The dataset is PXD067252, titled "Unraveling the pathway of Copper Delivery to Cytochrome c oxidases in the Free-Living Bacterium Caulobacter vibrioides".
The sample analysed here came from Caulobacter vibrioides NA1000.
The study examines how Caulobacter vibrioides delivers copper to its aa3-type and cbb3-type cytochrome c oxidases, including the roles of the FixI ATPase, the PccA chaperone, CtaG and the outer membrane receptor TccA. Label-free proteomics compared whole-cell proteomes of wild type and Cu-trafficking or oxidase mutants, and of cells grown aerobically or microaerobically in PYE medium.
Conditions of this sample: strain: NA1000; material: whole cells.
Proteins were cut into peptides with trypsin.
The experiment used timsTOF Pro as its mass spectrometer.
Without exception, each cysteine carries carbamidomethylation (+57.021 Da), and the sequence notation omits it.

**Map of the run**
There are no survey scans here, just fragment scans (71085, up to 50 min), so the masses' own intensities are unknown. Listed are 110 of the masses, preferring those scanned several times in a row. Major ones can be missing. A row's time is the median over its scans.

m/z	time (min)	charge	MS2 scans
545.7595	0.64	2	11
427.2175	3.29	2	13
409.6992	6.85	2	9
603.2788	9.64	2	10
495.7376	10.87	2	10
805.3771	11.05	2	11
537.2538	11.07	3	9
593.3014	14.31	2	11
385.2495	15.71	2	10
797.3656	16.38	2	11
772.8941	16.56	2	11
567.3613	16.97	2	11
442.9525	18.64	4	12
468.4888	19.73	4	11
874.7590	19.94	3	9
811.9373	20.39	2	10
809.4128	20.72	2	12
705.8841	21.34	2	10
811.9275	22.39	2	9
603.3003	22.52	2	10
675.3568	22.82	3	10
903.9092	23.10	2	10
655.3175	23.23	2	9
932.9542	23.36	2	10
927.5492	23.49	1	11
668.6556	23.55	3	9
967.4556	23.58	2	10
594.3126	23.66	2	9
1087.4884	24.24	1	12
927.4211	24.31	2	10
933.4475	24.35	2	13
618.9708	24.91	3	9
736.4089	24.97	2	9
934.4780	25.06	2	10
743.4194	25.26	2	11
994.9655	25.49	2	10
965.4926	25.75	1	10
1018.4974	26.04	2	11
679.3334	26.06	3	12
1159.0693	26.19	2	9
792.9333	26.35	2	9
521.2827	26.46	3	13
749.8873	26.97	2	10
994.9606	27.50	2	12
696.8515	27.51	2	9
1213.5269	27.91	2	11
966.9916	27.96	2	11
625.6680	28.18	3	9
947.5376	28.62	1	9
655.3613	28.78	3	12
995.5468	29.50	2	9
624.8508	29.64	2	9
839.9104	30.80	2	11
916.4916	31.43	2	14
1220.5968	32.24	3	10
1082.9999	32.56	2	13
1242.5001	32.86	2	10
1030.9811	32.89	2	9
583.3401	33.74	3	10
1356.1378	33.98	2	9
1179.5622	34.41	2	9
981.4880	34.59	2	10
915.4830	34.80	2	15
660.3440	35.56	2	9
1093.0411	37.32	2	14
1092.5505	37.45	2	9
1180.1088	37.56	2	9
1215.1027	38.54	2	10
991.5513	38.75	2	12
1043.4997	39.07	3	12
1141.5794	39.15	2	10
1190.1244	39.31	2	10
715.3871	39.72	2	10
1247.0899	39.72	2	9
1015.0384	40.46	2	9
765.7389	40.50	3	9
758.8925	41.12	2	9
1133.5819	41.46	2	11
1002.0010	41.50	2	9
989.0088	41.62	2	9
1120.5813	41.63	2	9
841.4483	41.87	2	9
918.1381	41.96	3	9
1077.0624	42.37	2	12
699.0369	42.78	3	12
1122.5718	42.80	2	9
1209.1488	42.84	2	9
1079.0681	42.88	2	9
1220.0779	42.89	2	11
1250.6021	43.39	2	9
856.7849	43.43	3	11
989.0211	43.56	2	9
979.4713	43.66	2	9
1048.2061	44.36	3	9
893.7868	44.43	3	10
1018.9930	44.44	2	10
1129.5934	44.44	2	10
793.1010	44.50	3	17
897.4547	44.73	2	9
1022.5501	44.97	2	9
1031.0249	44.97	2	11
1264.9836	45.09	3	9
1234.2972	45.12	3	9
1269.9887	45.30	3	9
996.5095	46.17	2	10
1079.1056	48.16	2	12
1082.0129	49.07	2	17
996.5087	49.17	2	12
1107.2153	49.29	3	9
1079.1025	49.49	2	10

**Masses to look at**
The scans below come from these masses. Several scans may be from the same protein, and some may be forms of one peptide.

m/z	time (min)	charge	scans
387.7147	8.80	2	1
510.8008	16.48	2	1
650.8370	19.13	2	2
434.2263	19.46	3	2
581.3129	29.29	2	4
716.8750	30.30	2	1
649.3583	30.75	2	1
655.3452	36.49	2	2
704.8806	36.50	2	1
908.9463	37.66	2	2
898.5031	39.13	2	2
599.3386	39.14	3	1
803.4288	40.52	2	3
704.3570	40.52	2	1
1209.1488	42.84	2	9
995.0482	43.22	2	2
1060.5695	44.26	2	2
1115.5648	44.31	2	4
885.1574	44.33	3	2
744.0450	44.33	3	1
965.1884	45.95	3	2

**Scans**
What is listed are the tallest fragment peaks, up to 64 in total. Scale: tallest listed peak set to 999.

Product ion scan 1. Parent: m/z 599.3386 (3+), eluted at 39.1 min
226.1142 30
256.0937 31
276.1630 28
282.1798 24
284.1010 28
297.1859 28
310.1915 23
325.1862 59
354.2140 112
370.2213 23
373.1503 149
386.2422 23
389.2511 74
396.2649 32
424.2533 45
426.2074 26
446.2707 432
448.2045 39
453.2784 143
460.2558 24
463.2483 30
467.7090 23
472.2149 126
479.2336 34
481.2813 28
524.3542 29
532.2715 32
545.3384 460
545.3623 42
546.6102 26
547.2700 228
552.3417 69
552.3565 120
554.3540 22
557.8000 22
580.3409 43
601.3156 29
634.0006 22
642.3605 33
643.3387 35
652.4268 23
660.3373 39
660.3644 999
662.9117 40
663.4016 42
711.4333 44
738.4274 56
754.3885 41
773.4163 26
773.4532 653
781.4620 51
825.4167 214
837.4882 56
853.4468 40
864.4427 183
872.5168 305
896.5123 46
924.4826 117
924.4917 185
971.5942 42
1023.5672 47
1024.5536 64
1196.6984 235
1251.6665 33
Peak annotations: 276.16: y2 +TR; 389.25: y3 +I; 446.27: y4 +G; 545.34: y5 +V; 660.36: y6 +D; 773.45: y7 +I; 872.52: y8 +V; 971.59: y9 +V; 1196.70: y12 +PGA; 662.91: y13++ +K; 373.15: b3 +ADW; 472.21: b4 +V; 754.39: b7 +KPG; 825.42: b8 +A; 924.49: b9 +V; 1023.57: b10 +V; 1251.67: b12 +ID; 642.36: y6-H2O; 643.34: y6-NH3; 325.19: PGAV internal; 354.21: KPGA internal; 424.25: PGAVV internal
Suggested sequence: ADWVKPGAVVIDVGITR
Probability correct: 99%
Source protein: Bifunctional protein FolD (folD, B8H4A3)

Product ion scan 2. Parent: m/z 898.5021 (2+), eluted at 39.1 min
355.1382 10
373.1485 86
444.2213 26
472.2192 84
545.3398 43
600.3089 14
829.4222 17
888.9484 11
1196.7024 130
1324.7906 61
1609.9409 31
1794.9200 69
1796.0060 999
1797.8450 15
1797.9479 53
The same neutral mass as scan 1, in a different charge state and at about the same time. The peaks in common include that scan's b3, b4, y5 and y12.
Peak annotations: 545.34: y5; 1196.70: y12; 1324.79: y13 +K; 1609.94: y15 +WV; 373.15: b3 +ADW; 472.22: b4 +V; 600.31: b5 +K; 355.14: b3-H2O; 444.22: a4; 1796.01: precursor
Suggested sequence: ADWVKPGAVVIDVGITR
Probability correct: 90%
Source protein: Bifunctional protein FolD (folD, B8H4A3)

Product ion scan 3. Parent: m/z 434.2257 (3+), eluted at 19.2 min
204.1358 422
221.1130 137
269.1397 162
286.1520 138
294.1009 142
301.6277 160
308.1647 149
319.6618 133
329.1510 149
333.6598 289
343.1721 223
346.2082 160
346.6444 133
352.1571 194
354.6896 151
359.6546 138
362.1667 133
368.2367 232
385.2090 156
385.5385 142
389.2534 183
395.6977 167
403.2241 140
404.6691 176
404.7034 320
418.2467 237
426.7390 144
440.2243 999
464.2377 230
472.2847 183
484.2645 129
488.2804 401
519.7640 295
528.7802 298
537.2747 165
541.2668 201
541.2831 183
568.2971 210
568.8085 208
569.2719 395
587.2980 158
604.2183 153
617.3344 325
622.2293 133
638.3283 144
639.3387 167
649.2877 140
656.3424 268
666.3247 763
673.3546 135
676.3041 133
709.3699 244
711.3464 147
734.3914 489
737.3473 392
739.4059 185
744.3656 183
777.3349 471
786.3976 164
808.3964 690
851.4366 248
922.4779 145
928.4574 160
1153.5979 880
Peak annotations: 204.14: y2 +GK; 346.21: y4 +AA; 488.28: y6 +AA; 617.33: y7 +E; 528.78: y11++; 1153.60: y12 +P; 385.21: y12+++; 587.30: b5; 484.26: y10-H2O++; 519.76: y11-H2O++; 568.30: y12-H2O++; 569.27: b5-H2O; 666.32: b6-H2O; 343.17: ARD internal
Suggested sequence: FPARDPEAAAAGK
Probability correct: 99%
Source protein: Bifunctional protein FolD (folD, B8H4A3)

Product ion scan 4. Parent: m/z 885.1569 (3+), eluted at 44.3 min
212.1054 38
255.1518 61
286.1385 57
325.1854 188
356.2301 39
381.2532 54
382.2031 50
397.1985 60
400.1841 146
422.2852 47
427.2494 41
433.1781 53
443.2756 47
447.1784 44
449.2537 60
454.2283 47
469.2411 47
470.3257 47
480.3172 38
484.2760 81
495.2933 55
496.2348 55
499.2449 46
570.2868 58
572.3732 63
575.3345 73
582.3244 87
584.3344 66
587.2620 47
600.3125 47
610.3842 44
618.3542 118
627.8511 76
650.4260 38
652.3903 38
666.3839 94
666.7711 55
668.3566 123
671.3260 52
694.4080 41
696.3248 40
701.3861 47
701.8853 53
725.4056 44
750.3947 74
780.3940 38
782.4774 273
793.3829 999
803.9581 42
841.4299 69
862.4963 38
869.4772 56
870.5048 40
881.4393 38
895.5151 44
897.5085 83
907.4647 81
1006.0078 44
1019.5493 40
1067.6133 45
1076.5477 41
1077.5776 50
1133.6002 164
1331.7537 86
Peak annotations: 696.32: y6; 793.38: y7 +P; 397.20: y7++; 1019.55: y9 +II; 1133.60: y11 +GG; 782.48: b8; 897.51: b9 +D; 1067.61: b11 +VA; 381.25: b4-H2O; 480.32: b5-H2O; 666.38: b7-NH3; 286.14: DVA internal; 325.19: PAVG internal; 400.18: GQVD internal; 495.29: PAVGGI internal
Suggested sequence: IIATVGQVDVAVSPAVGGIIPGYETAR
Probability correct: 90%
Source protein: Orotate phosphoribosyltransferase (pyrE, B8H621)

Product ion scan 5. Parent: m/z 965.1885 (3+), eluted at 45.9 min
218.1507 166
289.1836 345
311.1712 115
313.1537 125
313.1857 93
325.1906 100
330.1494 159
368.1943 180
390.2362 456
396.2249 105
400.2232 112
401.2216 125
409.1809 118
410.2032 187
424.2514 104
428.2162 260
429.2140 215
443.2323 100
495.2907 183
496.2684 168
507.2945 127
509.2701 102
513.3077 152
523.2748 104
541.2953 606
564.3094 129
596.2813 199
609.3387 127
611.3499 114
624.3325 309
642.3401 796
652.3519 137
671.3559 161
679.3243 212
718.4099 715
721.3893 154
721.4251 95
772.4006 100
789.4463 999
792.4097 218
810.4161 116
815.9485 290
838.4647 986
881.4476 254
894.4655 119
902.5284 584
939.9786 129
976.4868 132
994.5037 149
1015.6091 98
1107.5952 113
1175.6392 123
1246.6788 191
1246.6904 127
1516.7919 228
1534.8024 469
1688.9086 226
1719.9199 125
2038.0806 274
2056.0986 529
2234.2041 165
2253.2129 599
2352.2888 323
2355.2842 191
Peak annotations: 218.15: y2 +AK; 289.18: y3 +A; 390.24: y4 +T; 718.41: y7 +NTL; 789.45: y8 +A; 902.53: y9 +L; 1015.61: y10 +L; 1175.64: y11 +C; 1246.68: y12 +A; 1688.91: y16; 2056.10: y21; 428.22: b5; 541.30: b6 +I; 642.34: b7 +T; 838.46: b9 +PV; 1534.80: b17; 2038.08: y21-H2O; 2234.20: y23-H2O; 410.20: b5-H2O; 624.33: b7-H2O; 721.39: b8-H2O; 1516.79: b17-H2O; 311.17: VPGG internal; 313.19: AGAI internal; 330.15: PMT internal; 368.19: PGGVG internal; 443.23: PMTI internal; 507.29: PVPGGV internal
Suggested sequence: EVAGAITPVPGGVGPMTIACLLANTLTAAK
Probability correct: 99%
Source protein: Bifunctional protein FolD (folD, B8H4A3)

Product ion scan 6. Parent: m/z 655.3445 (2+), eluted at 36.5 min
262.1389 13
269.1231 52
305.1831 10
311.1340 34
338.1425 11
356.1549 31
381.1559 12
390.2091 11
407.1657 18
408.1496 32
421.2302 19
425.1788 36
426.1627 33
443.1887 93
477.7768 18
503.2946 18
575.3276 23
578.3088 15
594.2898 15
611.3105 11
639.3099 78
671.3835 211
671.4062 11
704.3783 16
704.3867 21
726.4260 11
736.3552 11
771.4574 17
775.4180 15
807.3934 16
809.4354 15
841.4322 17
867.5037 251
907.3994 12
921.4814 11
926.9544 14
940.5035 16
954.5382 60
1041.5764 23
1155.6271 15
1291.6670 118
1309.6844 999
Peak annotations: 390.21: y4; 503.29: y5 +L; 671.38: y7 +PA; 867.50: y9 +PV; 954.54: y10 +S; 477.78: y10++; 1041.58: y11 +S; 578.31: y12++ +N; 269.12: b3 +PGN; 356.15: b4 +S; 443.19: b5 +S; 639.31: b7 +PV; 736.36: b8 +P; 807.39: b9 +A; 338.14: b4-H2O; 425.18: b5-H2O; 426.16: b5-NH3; 611.31: a7; 1309.68: precursor
Suggested sequence: PGNSSPVPALSAGR
Probability correct: 99%
Source protein: NADH-quinone oxidoreductase subunit B (nuoB, B8GWV5)

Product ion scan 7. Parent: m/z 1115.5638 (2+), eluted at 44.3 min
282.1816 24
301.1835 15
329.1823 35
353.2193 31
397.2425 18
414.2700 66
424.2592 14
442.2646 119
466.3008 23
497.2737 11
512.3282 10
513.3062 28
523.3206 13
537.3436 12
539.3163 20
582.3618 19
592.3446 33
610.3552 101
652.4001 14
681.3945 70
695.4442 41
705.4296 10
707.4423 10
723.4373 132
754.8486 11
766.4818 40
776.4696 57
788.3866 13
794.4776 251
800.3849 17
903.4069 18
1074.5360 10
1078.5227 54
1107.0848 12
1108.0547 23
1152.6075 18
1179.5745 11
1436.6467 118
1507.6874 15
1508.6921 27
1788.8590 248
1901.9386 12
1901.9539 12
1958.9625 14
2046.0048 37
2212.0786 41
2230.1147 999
Peak annotations: 1078.52: y9; 1179.57: y10 +T; 1436.65: y12 +PC; 1507.69: y13 +A; 1788.86: y16 +PAL; 1901.95: y17 +L; 1958.96: y18 +G; 2046.00: y19 +S; 329.18: b4; 442.26: b5 +L; 539.32: b6 +P; 610.36: b7 +A; 723.44: b8 +L; 794.48: b9 +A; 1152.61: b12 +PCT; 424.26: b5-H2O; 592.34: b7-H2O; 705.43: b8-H2O; 776.47: b9-H2O; 414.27: a5; 582.36: a7; 695.44: a8; 766.48: a9; 2230.11: precursor; 282.18: LPA internal; 353.22: PALA internal
Suggested sequence: LASGLPALAPCTPTGCMMLIR
Probability correct: 99%
Source protein: Bifunctional protein FolD (folD, B8H4A3)

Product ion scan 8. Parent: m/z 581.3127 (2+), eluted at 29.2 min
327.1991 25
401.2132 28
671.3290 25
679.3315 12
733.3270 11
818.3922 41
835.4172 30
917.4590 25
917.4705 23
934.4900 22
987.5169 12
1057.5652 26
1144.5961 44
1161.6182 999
Peak annotations: 401.21: y3 +PER; 835.42: y6 +FMR; 934.49: y7 +V; 327.20: b3 +NLV; 987.52: b8; 671.33: y5-NH3; 818.39: y6-NH3; 917.47: y7-NH3; 1161.62: precursor
Suggested sequence: NLVFMRPER
Probability correct: 99%
Source protein: Orotate phosphoribosyltransferase (pyrE, B8H621)

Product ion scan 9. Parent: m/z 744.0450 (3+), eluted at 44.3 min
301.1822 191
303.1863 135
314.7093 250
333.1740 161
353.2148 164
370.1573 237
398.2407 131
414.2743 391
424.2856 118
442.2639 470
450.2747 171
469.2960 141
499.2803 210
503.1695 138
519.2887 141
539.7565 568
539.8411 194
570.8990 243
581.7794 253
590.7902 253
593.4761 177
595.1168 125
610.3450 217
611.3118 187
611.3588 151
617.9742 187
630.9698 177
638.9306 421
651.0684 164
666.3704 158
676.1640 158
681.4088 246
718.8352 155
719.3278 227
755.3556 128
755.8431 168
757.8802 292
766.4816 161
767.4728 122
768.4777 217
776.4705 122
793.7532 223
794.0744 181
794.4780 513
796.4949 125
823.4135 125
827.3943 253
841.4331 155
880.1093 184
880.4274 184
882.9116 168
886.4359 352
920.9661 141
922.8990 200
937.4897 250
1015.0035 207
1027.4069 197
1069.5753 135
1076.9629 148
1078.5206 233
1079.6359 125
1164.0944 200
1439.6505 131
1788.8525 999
Same neutral mass as scan 7, at another charge and at about the same time. Shared peaks include scan 7's b5, b7, b9, y9 and y16.
Peak annotations: 823.41: y6; 880.43: y7 +G; 1078.52: y9 +PT; 539.76: y9++; 718.84: y12++ +PCT; 1788.85: y16; 442.26: b5; 610.35: b7 +PA; 794.48: b9 +LA; 581.78: y10-NH3++; 886.44: y16-NH3++; 1015.00: y19-NH3++; 776.47: b9-H2O; 414.27: a5; 766.48: a9; 450.27: PALAP internal
Suggested sequence: LASGLPALAPCTPTGCMMLIR
Probability correct: 90%
Source protein: Bifunctional protein FolD (folD, B8H4A3)

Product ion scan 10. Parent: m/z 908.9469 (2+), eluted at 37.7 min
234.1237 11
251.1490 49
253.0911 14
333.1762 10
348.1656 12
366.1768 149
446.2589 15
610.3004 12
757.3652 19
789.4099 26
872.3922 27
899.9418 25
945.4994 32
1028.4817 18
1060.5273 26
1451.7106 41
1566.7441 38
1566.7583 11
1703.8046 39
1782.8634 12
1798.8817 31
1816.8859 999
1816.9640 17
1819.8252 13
Peak annotations: 333.18: y3 +ADK; 446.26: y4 +L; 789.41: y7 +SQQ; 945.50: y9 +GV; 1060.53: y10 +D; 1451.71: y13 +PFF; 1566.74: y14 +D; 1703.80: y15 +H; 251.15: b2 +LH; 366.18: b3 +D; 610.30: b5 +PF; 757.37: b6 +F; 872.39: b7 +D; 1028.48: b9 +GV; 348.17: b3-H2O; 899.94: precursor-H2O++; 1816.89: precursor
Suggested sequence: LHDPFFDGVSQQLADK
Probability correct: 99%
Source protein: NADH-quinone oxidoreductase subunit B (nuoB, B8GWV5)

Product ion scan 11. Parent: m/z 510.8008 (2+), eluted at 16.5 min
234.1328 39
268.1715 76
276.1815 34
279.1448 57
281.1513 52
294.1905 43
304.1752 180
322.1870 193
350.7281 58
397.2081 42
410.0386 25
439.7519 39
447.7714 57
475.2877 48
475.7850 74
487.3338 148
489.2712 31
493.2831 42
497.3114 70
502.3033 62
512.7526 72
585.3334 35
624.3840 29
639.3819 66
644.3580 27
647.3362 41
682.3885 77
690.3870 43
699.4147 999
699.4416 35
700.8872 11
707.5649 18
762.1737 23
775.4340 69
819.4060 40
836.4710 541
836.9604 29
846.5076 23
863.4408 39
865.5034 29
Peak annotations: 487.33: y4; 699.41: y6 +PD; 836.47: y7 +H; 322.19: b3 +ALH; 585.33: y5-NH3; 682.39: y6-NH3; 304.18: b3-H2O; 294.19: a3; 397.21: PDLA internal
Suggested sequence: ALHPDLAKR
Probability correct: 90%
Source protein: Lumazine-binding domain protein (CCNA_00889, A0A0H3C5U5)

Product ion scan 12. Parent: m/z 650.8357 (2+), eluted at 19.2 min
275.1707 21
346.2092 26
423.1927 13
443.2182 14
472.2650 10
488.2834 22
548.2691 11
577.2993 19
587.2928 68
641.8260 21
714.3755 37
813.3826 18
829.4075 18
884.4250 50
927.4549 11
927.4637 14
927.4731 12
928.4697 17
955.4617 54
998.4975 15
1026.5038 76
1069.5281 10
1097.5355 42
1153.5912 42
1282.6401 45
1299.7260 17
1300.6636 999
Same neutral mass as scan 3, at another charge and at about the same time. Recurring here: scan 3's b5, y4, y6 and y12.
Peak annotations: 275.17: y3 +AGK; 346.21: y4 +A; 488.28: y6 +AA; 714.38: y8 +PE; 829.41: y9 +D; 1153.59: y12 +PAR; 577.30: y12++; 472.27: b4; 587.29: b5 +D; 813.38: b7 +PE; 884.43: b8 +A; 955.46: b9 +A; 1026.50: b10 +A; 1097.54: b11 +A; 927.46: a9; 998.50: a10; 641.83: precursor-H2O++; 1300.66: precursor; 928.47: a9 isotope
Suggested sequence: FPARDPEAAAAGK
Probability correct: 99%
Source protein: Bifunctional protein FolD (folD, B8H4A3)

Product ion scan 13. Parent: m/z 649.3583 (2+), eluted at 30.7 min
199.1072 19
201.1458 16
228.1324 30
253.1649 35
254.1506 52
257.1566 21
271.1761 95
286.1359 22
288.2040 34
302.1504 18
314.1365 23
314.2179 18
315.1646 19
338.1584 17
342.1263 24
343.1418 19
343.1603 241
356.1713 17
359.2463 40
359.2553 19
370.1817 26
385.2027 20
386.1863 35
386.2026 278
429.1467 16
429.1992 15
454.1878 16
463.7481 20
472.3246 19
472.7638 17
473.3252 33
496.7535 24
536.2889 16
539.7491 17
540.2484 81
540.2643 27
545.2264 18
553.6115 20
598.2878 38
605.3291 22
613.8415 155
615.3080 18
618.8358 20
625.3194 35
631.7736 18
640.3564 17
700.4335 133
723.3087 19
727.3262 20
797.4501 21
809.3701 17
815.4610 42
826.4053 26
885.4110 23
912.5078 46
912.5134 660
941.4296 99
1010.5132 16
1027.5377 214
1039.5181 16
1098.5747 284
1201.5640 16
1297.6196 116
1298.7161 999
Peak annotations: 288.20: y2 +LR; 472.32: y4 +LA; 700.43: y6 +EV; 815.46: y7 +D; 912.51: y8 +P; 1027.54: y9 +D; 1098.57: y10 +A; 613.84: y11++ +K; 271.18: b3 +AKA; 386.20: b4 +D; 598.29: b6 +PD; 727.33: b7 +E; 826.41: b8 +V; 1010.51: b10 +LA; 797.45: y7-H2O; 605.33: y11-NH3++; 253.16: b3-H2O; 254.15: b3-NH3; 809.37: b8-NH3; 496.75: b10-H2O++; 640.36: precursor-H2O++; 315.16: KAD internal; 342.13: PDE internal; 625.32: PDEVLA internal
Suggested sequence: AKADPDEVLALR
Probability correct: 99%
Source protein: Lumazine-binding domain protein (CCNA_00889, A0A0H3C5U5)

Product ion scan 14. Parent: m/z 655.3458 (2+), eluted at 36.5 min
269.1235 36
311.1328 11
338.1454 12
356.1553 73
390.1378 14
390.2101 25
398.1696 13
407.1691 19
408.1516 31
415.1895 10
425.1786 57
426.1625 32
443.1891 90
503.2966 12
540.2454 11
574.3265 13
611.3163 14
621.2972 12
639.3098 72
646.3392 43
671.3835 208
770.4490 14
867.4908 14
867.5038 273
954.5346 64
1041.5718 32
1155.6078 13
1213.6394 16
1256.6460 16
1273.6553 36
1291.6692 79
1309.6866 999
The same precursor as scan 6 and at about the same time. Recurring here: that scan's b5, b7, y4, y5, y7, y9, y10 and y11.
Peak annotations: 390.21: y4; 503.30: y5 +L; 574.33: y6 +A; 671.38: y7 +P; 770.45: y8 +V; 867.50: y9 +P; 954.53: y10 +S; 1041.57: y11 +S; 1155.61: y12 +N; 269.12: b3 +PGN; 356.16: b4 +S; 443.19: b5 +S; 540.25: b6 +P; 639.31: b7 +V; 338.15: b4-H2O; 425.18: b5-H2O; 426.16: b5-NH3; 621.30: b7-H2O; 611.32: a7; 646.34: precursor-H2O++; 1309.69: precursor
Suggested sequence: PGNSSPVPALSAGR
Probability correct: 99%
Source protein: NADH-quinone oxidoreductase subunit B (nuoB, B8GWV5)

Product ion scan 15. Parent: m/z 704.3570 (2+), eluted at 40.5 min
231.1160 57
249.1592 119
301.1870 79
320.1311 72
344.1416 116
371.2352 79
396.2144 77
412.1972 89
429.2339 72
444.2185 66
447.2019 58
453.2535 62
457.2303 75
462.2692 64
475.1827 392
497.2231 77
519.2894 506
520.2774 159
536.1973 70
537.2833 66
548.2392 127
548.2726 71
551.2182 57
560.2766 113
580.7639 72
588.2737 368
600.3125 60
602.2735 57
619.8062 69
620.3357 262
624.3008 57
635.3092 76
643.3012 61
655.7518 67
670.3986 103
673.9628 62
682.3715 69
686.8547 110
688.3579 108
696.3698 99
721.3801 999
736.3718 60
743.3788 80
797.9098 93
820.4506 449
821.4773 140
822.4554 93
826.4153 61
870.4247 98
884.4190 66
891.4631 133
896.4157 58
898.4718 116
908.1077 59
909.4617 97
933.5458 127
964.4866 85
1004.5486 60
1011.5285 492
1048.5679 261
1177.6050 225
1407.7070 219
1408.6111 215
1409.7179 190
Peak annotations: 462.27: y4; 519.29: y5 +G; 620.34: y6 +T; 721.38: y7 +T; 820.45: y8 +V; 933.55: y9 +I; 1048.57: y10 +D; 1177.61: y11 +E; 231.12: b2 +MV; 475.18: b4 +ED; 588.27: b5 +I; 560.28: a5; 1407.71: precursor; 429.23: DIVT internal; 457.23: VEDI internal
Suggested sequence: MVEDIVTTGLSSR
Probability correct: 99%
Source protein: Orotate phosphoribosyltransferase (pyrE, B8H621)

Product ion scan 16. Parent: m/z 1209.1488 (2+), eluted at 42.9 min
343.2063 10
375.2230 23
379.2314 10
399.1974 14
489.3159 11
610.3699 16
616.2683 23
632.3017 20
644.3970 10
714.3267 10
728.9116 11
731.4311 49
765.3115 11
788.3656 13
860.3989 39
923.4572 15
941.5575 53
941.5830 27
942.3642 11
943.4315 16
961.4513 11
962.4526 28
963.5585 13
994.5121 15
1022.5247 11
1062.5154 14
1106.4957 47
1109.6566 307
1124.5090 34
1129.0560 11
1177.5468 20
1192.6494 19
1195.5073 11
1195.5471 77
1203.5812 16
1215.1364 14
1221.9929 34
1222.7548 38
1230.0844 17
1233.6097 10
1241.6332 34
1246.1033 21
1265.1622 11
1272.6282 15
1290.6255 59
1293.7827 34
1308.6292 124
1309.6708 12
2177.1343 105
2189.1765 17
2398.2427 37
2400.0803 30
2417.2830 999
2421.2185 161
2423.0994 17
Peak annotations: 375.22: y3 +VEK; 644.40: y6 +GVI; 731.43: y7 +S; 941.56: y9 +PI; 1109.66: y11 +PA; 1222.75: y12 +I; 1293.78: y13 +A; 2189.18: y21; 860.40: b8; 961.45: b9 +T; 1124.51: b10 +Y; 1195.55: b11 +A; 1308.63: b12 +I; 714.33: b7-H2O; 943.43: b9-H2O; 1106.50: b10-H2O; 1177.55: b11-H2O; 1290.63: b12-H2O; 2417.28: precursor; 379.23: IPAP internal
Suggested sequence: VESSESLQTYAIPAPISGVIVEK
Probability correct: 90%
Source protein: Cobalt-zinc-cadmium resistance protein czcB (CCNA_02472, A0A0H3CAR0)

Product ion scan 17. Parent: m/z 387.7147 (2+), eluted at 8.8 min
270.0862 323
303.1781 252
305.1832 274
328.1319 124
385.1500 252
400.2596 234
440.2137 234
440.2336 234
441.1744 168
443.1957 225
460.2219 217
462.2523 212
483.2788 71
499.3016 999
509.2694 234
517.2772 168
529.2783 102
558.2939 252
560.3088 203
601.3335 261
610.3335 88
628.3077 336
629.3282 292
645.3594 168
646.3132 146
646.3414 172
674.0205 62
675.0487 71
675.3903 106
Peak annotations: none made
Suggested sequence: none found

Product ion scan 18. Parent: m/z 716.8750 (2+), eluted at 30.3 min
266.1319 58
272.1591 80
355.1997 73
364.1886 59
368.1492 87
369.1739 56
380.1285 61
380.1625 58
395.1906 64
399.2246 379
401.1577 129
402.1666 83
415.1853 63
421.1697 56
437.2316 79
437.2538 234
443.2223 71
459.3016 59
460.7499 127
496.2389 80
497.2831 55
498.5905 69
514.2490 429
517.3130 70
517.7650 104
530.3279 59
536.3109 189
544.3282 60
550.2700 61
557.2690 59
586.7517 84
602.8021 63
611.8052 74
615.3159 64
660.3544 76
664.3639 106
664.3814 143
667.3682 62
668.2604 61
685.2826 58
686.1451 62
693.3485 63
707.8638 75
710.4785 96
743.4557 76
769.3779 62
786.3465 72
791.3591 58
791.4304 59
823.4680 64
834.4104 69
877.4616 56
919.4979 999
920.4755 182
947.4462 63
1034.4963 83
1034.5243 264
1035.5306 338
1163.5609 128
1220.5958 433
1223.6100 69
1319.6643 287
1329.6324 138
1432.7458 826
Peak annotations: 437.25: y3 +YVR; 536.31: y4 +V; 664.38: y5 +Q; 919.50: y8 +PAS; 1034.52: y9 +D; 517.77: y9++; 1163.56: y10 +E; 1220.60: y11 +G; 1319.66: y12 +V; 399.22: b4; 514.25: b5 +D; 769.38: b8 +PAS; 496.24: b5-H2O; 707.86: precursor-H2O++; 1432.75: precursor; 1035.53: y9 isotope
Suggested sequence: LVGEDPASQVYVR
Probability correct: 99%
Source protein: Bifunctional protein FolD (folD, B8H4A3)

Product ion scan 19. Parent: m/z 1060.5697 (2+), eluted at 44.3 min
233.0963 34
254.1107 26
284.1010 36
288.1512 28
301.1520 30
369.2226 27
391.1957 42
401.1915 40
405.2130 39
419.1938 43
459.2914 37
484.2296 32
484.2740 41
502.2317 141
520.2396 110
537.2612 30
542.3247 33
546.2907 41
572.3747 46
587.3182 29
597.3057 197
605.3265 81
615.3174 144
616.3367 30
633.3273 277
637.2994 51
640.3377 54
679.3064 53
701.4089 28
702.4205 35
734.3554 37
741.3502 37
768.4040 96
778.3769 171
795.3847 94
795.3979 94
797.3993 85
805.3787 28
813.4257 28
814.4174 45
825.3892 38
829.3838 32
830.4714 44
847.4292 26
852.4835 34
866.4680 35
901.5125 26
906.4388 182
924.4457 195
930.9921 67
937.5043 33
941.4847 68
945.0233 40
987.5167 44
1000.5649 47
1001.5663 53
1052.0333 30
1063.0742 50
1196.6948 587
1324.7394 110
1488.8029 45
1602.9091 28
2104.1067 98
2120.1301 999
Peak annotations: 459.29: y4; 572.37: y5 +L; 701.41: y6 +E; 830.47: y7 +E; 1000.56: y9 +GL; 1196.69: y11 +PV; 1324.74: y12 +Q; 233.10: b2 +MT; 419.19: b4 +SV; 520.24: b5 +T; 633.33: b6 +L; 924.45: b8 +YQ; 813.43: y7-NH3; 401.19: b4-H2O; 502.23: b5-H2O; 615.32: b6-H2O; 778.38: b7-H2O; 906.44: b8-H2O; 605.33: a6; 2120.13: precursor; 405.21: LYQ internal; 1001.57: y9 isotope
Suggested sequence: MTSVTLYQPVGLEELQAIK
Probability correct: 99%
Source protein: ADP-ribosylglycohydrolase (CCNA_01939, A0A0H3C947)

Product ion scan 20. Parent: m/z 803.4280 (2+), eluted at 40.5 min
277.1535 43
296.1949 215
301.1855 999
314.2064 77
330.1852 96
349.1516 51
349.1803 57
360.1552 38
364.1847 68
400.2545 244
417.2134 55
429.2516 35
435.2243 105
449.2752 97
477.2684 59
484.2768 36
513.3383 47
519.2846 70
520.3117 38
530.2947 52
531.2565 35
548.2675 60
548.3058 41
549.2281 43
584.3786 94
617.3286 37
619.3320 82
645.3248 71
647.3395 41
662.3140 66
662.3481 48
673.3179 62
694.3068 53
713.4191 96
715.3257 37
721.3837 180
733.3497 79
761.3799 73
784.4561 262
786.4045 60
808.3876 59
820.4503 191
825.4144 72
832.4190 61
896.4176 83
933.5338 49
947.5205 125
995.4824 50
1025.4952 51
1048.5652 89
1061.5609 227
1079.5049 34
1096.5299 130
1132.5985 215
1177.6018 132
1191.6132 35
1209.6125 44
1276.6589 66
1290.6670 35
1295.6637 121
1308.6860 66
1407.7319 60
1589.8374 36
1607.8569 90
Against scan 15, the neutral mass is about 198.14 Da heavier. The peaks in common include that scan's y5, y7, y8, y9, y10 and y11. Moved by the same mass: that scan's b2 to 429.25 (b4 here), b4 to 673.32 (b6 here), b5 to 786.40 (b7 here).
Peak annotations: 349.18: y3 +SSR; 519.28: y5 +GL; 721.38: y7 +TT; 820.45: y8 +V; 933.53: y9 +I; 1048.57: y10 +D; 1177.60: y11 +E; 1276.66: y12 +V; 1407.73: y13 +M; 330.19: b3 +VVM; 429.25: b4 +V; 673.32: b6 +ED; 786.40: b7 +I; 645.32: a6
Suggested sequence: VVMVEDIVTTGLSSR
Probability correct: 99%
Source protein: Orotate phosphoribosyltransferase (pyrE, B8H621)

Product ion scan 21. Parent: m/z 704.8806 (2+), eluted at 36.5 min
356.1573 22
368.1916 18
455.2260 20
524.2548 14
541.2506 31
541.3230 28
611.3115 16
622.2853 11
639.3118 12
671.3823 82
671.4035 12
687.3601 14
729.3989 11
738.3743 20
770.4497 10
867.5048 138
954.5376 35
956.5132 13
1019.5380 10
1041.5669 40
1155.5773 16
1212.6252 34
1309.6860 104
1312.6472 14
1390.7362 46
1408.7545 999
Against scan 14, the neutral mass is about 99.07 Da heavier. The peaks in common include that scan's y7, y8, y9, y10 and y11. Shifted by that mass: that scan's b3 to 368.19 (b4 here), b4 to 455.23 (b5 here), b6 to 639.31 (b7 here), b7 to 738.37 (b8 here).
Peak annotations: 671.38: y7; 770.45: y8 +V; 867.50: y9 +P; 954.54: y10 +S; 1041.57: y11 +S; 1212.63: y13 +GN; 1309.69: y14 +P; 368.19: b4; 455.23: b5 +S; 639.31: b7 +SP; 738.37: b8 +V; 1019.54: b11 +PAL; 622.29: b7-NH3; 611.31: a7; 1408.75: precursor; 356.16: PGNS internal
Suggested sequence: VPGNSSPVPALSAGR
Probability correct: 99%
Source protein: NADH-quinone oxidoreductase subunit B (nuoB, B8GWV5)

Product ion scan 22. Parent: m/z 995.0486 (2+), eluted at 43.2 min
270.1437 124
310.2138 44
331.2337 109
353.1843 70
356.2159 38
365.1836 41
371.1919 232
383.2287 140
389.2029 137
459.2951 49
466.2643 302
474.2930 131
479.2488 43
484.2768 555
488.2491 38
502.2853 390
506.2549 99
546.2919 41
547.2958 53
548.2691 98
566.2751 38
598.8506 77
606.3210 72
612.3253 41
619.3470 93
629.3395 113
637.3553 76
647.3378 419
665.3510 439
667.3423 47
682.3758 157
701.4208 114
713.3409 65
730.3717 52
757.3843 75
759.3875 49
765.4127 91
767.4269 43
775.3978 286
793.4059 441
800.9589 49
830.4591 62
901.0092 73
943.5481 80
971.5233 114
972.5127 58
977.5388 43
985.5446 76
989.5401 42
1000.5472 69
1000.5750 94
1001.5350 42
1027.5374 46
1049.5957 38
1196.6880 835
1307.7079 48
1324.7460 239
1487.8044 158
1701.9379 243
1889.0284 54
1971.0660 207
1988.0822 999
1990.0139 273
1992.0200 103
Relative to scan 19, this peptide measures about 131.04 Da lighter. Recurring here: that scan's y4, y6, y7, y9, y11 and y12. Moved by the same mass: scan 19's b5 to 389.20 (b4 here), b6 to 502.29 (b5 here), b8 to 793.41 (b7 here).
Peak annotations: 331.23: y3 +AIK; 459.30: y4 +Q; 701.42: y6 +EL; 830.46: y7 +E; 943.55: y8 +L; 1000.58: y9 +G; 1196.69: y11 +PV; 598.85: y11++; 1324.75: y12 +Q; 1487.80: y13 +Y; 800.96: y14++ +L; 1701.94: y15 +T; 901.01: y16++ +V; 389.20: b4; 502.29: b5 +L; 665.35: b6 +Y; 793.41: b7 +Q; 989.54: b9 +PV; 1307.71: y12-NH3; 270.14: b3-H2O; 371.19: b4-H2O; 484.28: b5-H2O; 647.34: b6-H2O; 775.40: b7-H2O; 971.52: b9-H2O; 972.51: b9-NH3; 474.29: a5; 637.36: a6; 765.41: a7; 488.25: YQPV internal
Suggested sequence: TSVTLYQPVGLEELQAIK
Probability correct: 99%
Source protein: ADP-ribosylglycohydrolase (CCNA_01939, A0A0H3C947)

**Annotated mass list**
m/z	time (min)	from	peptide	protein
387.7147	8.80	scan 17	unassigned	-
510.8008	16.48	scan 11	ALHPDLAKR	Lumazine-binding domain protein (A0A0H3C5U5)
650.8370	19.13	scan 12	FPARDPEAAAAGK	folD
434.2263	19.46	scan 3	FPARDPEAAAAGK	folD
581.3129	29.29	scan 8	NLVFMRPER	pyrE
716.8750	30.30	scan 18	LVGEDPASQVYVR	folD
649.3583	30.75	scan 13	AKADPDEVLALR	Lumazine-binding domain protein (A0A0H3C5U5)
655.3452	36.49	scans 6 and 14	PGNSSPVPALSAGR	nuoB
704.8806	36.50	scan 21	VPGNSSPVPALSAGR	nuoB
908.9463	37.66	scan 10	LHDPFFDGVSQQLADK	nuoB
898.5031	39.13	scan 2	ADWVKPGAVVIDVGITR	folD
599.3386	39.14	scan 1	ADWVKPGAVVIDVGITR	folD
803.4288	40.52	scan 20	VVMVEDIVTTGLSSR	pyrE
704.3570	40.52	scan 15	MVEDIVTTGLSSR	pyrE
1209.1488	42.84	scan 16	VESSESLQTYAIPAPISGVIVEK	Cobalt-zinc-cadmium resistance protein czcB (A0A0H3CAR0)
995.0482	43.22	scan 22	TSVTLYQPVGLEELQAIK	ADP-ribosylglycohydrolase (A0A0H3C947)
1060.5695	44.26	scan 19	MTSVTLYQPVGLEELQAIK	ADP-ribosylglycohydrolase (A0A0H3C947)
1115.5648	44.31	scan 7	LASGLPALAPCTPTGCMMLIR	folD
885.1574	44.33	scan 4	IIATVGQVDVAVSPAVGGIIPGYETAR	pyrE
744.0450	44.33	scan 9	LASGLPALAPCTPTGCMMLIR	folD
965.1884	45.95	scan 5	EVAGAITPVPGGVGPMTIACLLANTLTAAK	folD

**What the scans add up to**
- Scans 1, 2, 3, 5, 7, 9, 12 and 18: 5 peptides of Bifunctional protein FolD (folD, B8H4A3). These scans cover residues 41-53, 132-152, 219-248 and 262-291 of its 297 residues.
- Scans 4, 8, 15 and 20: 4 peptides of Orotate phosphoribosyltransferase (pyrE, B8H621). These scans cover residues 36-44, 56-82 and 112-126 of its 194 residues.
- Scans 6, 10, 14 and 21: 3 peptides of NADH-quinone oxidoreductase subunit B (nuoB, B8GWV5). These scans cover residues 12-26 and 36-51 of its 200 residues.
- Scans 11 and 13: 2 peptides of Lumazine-binding domain protein (CCNA_00889, A0A0H3C5U5). These scans cover residues 49-57 and 61-72 of its 147 residues.
- Scans 19 and 22: 2 peptides of ADP-ribosylglycohydrolase (CCNA_01939, A0A0H3C947). These scans cover residues 1-19 of its 129 residues.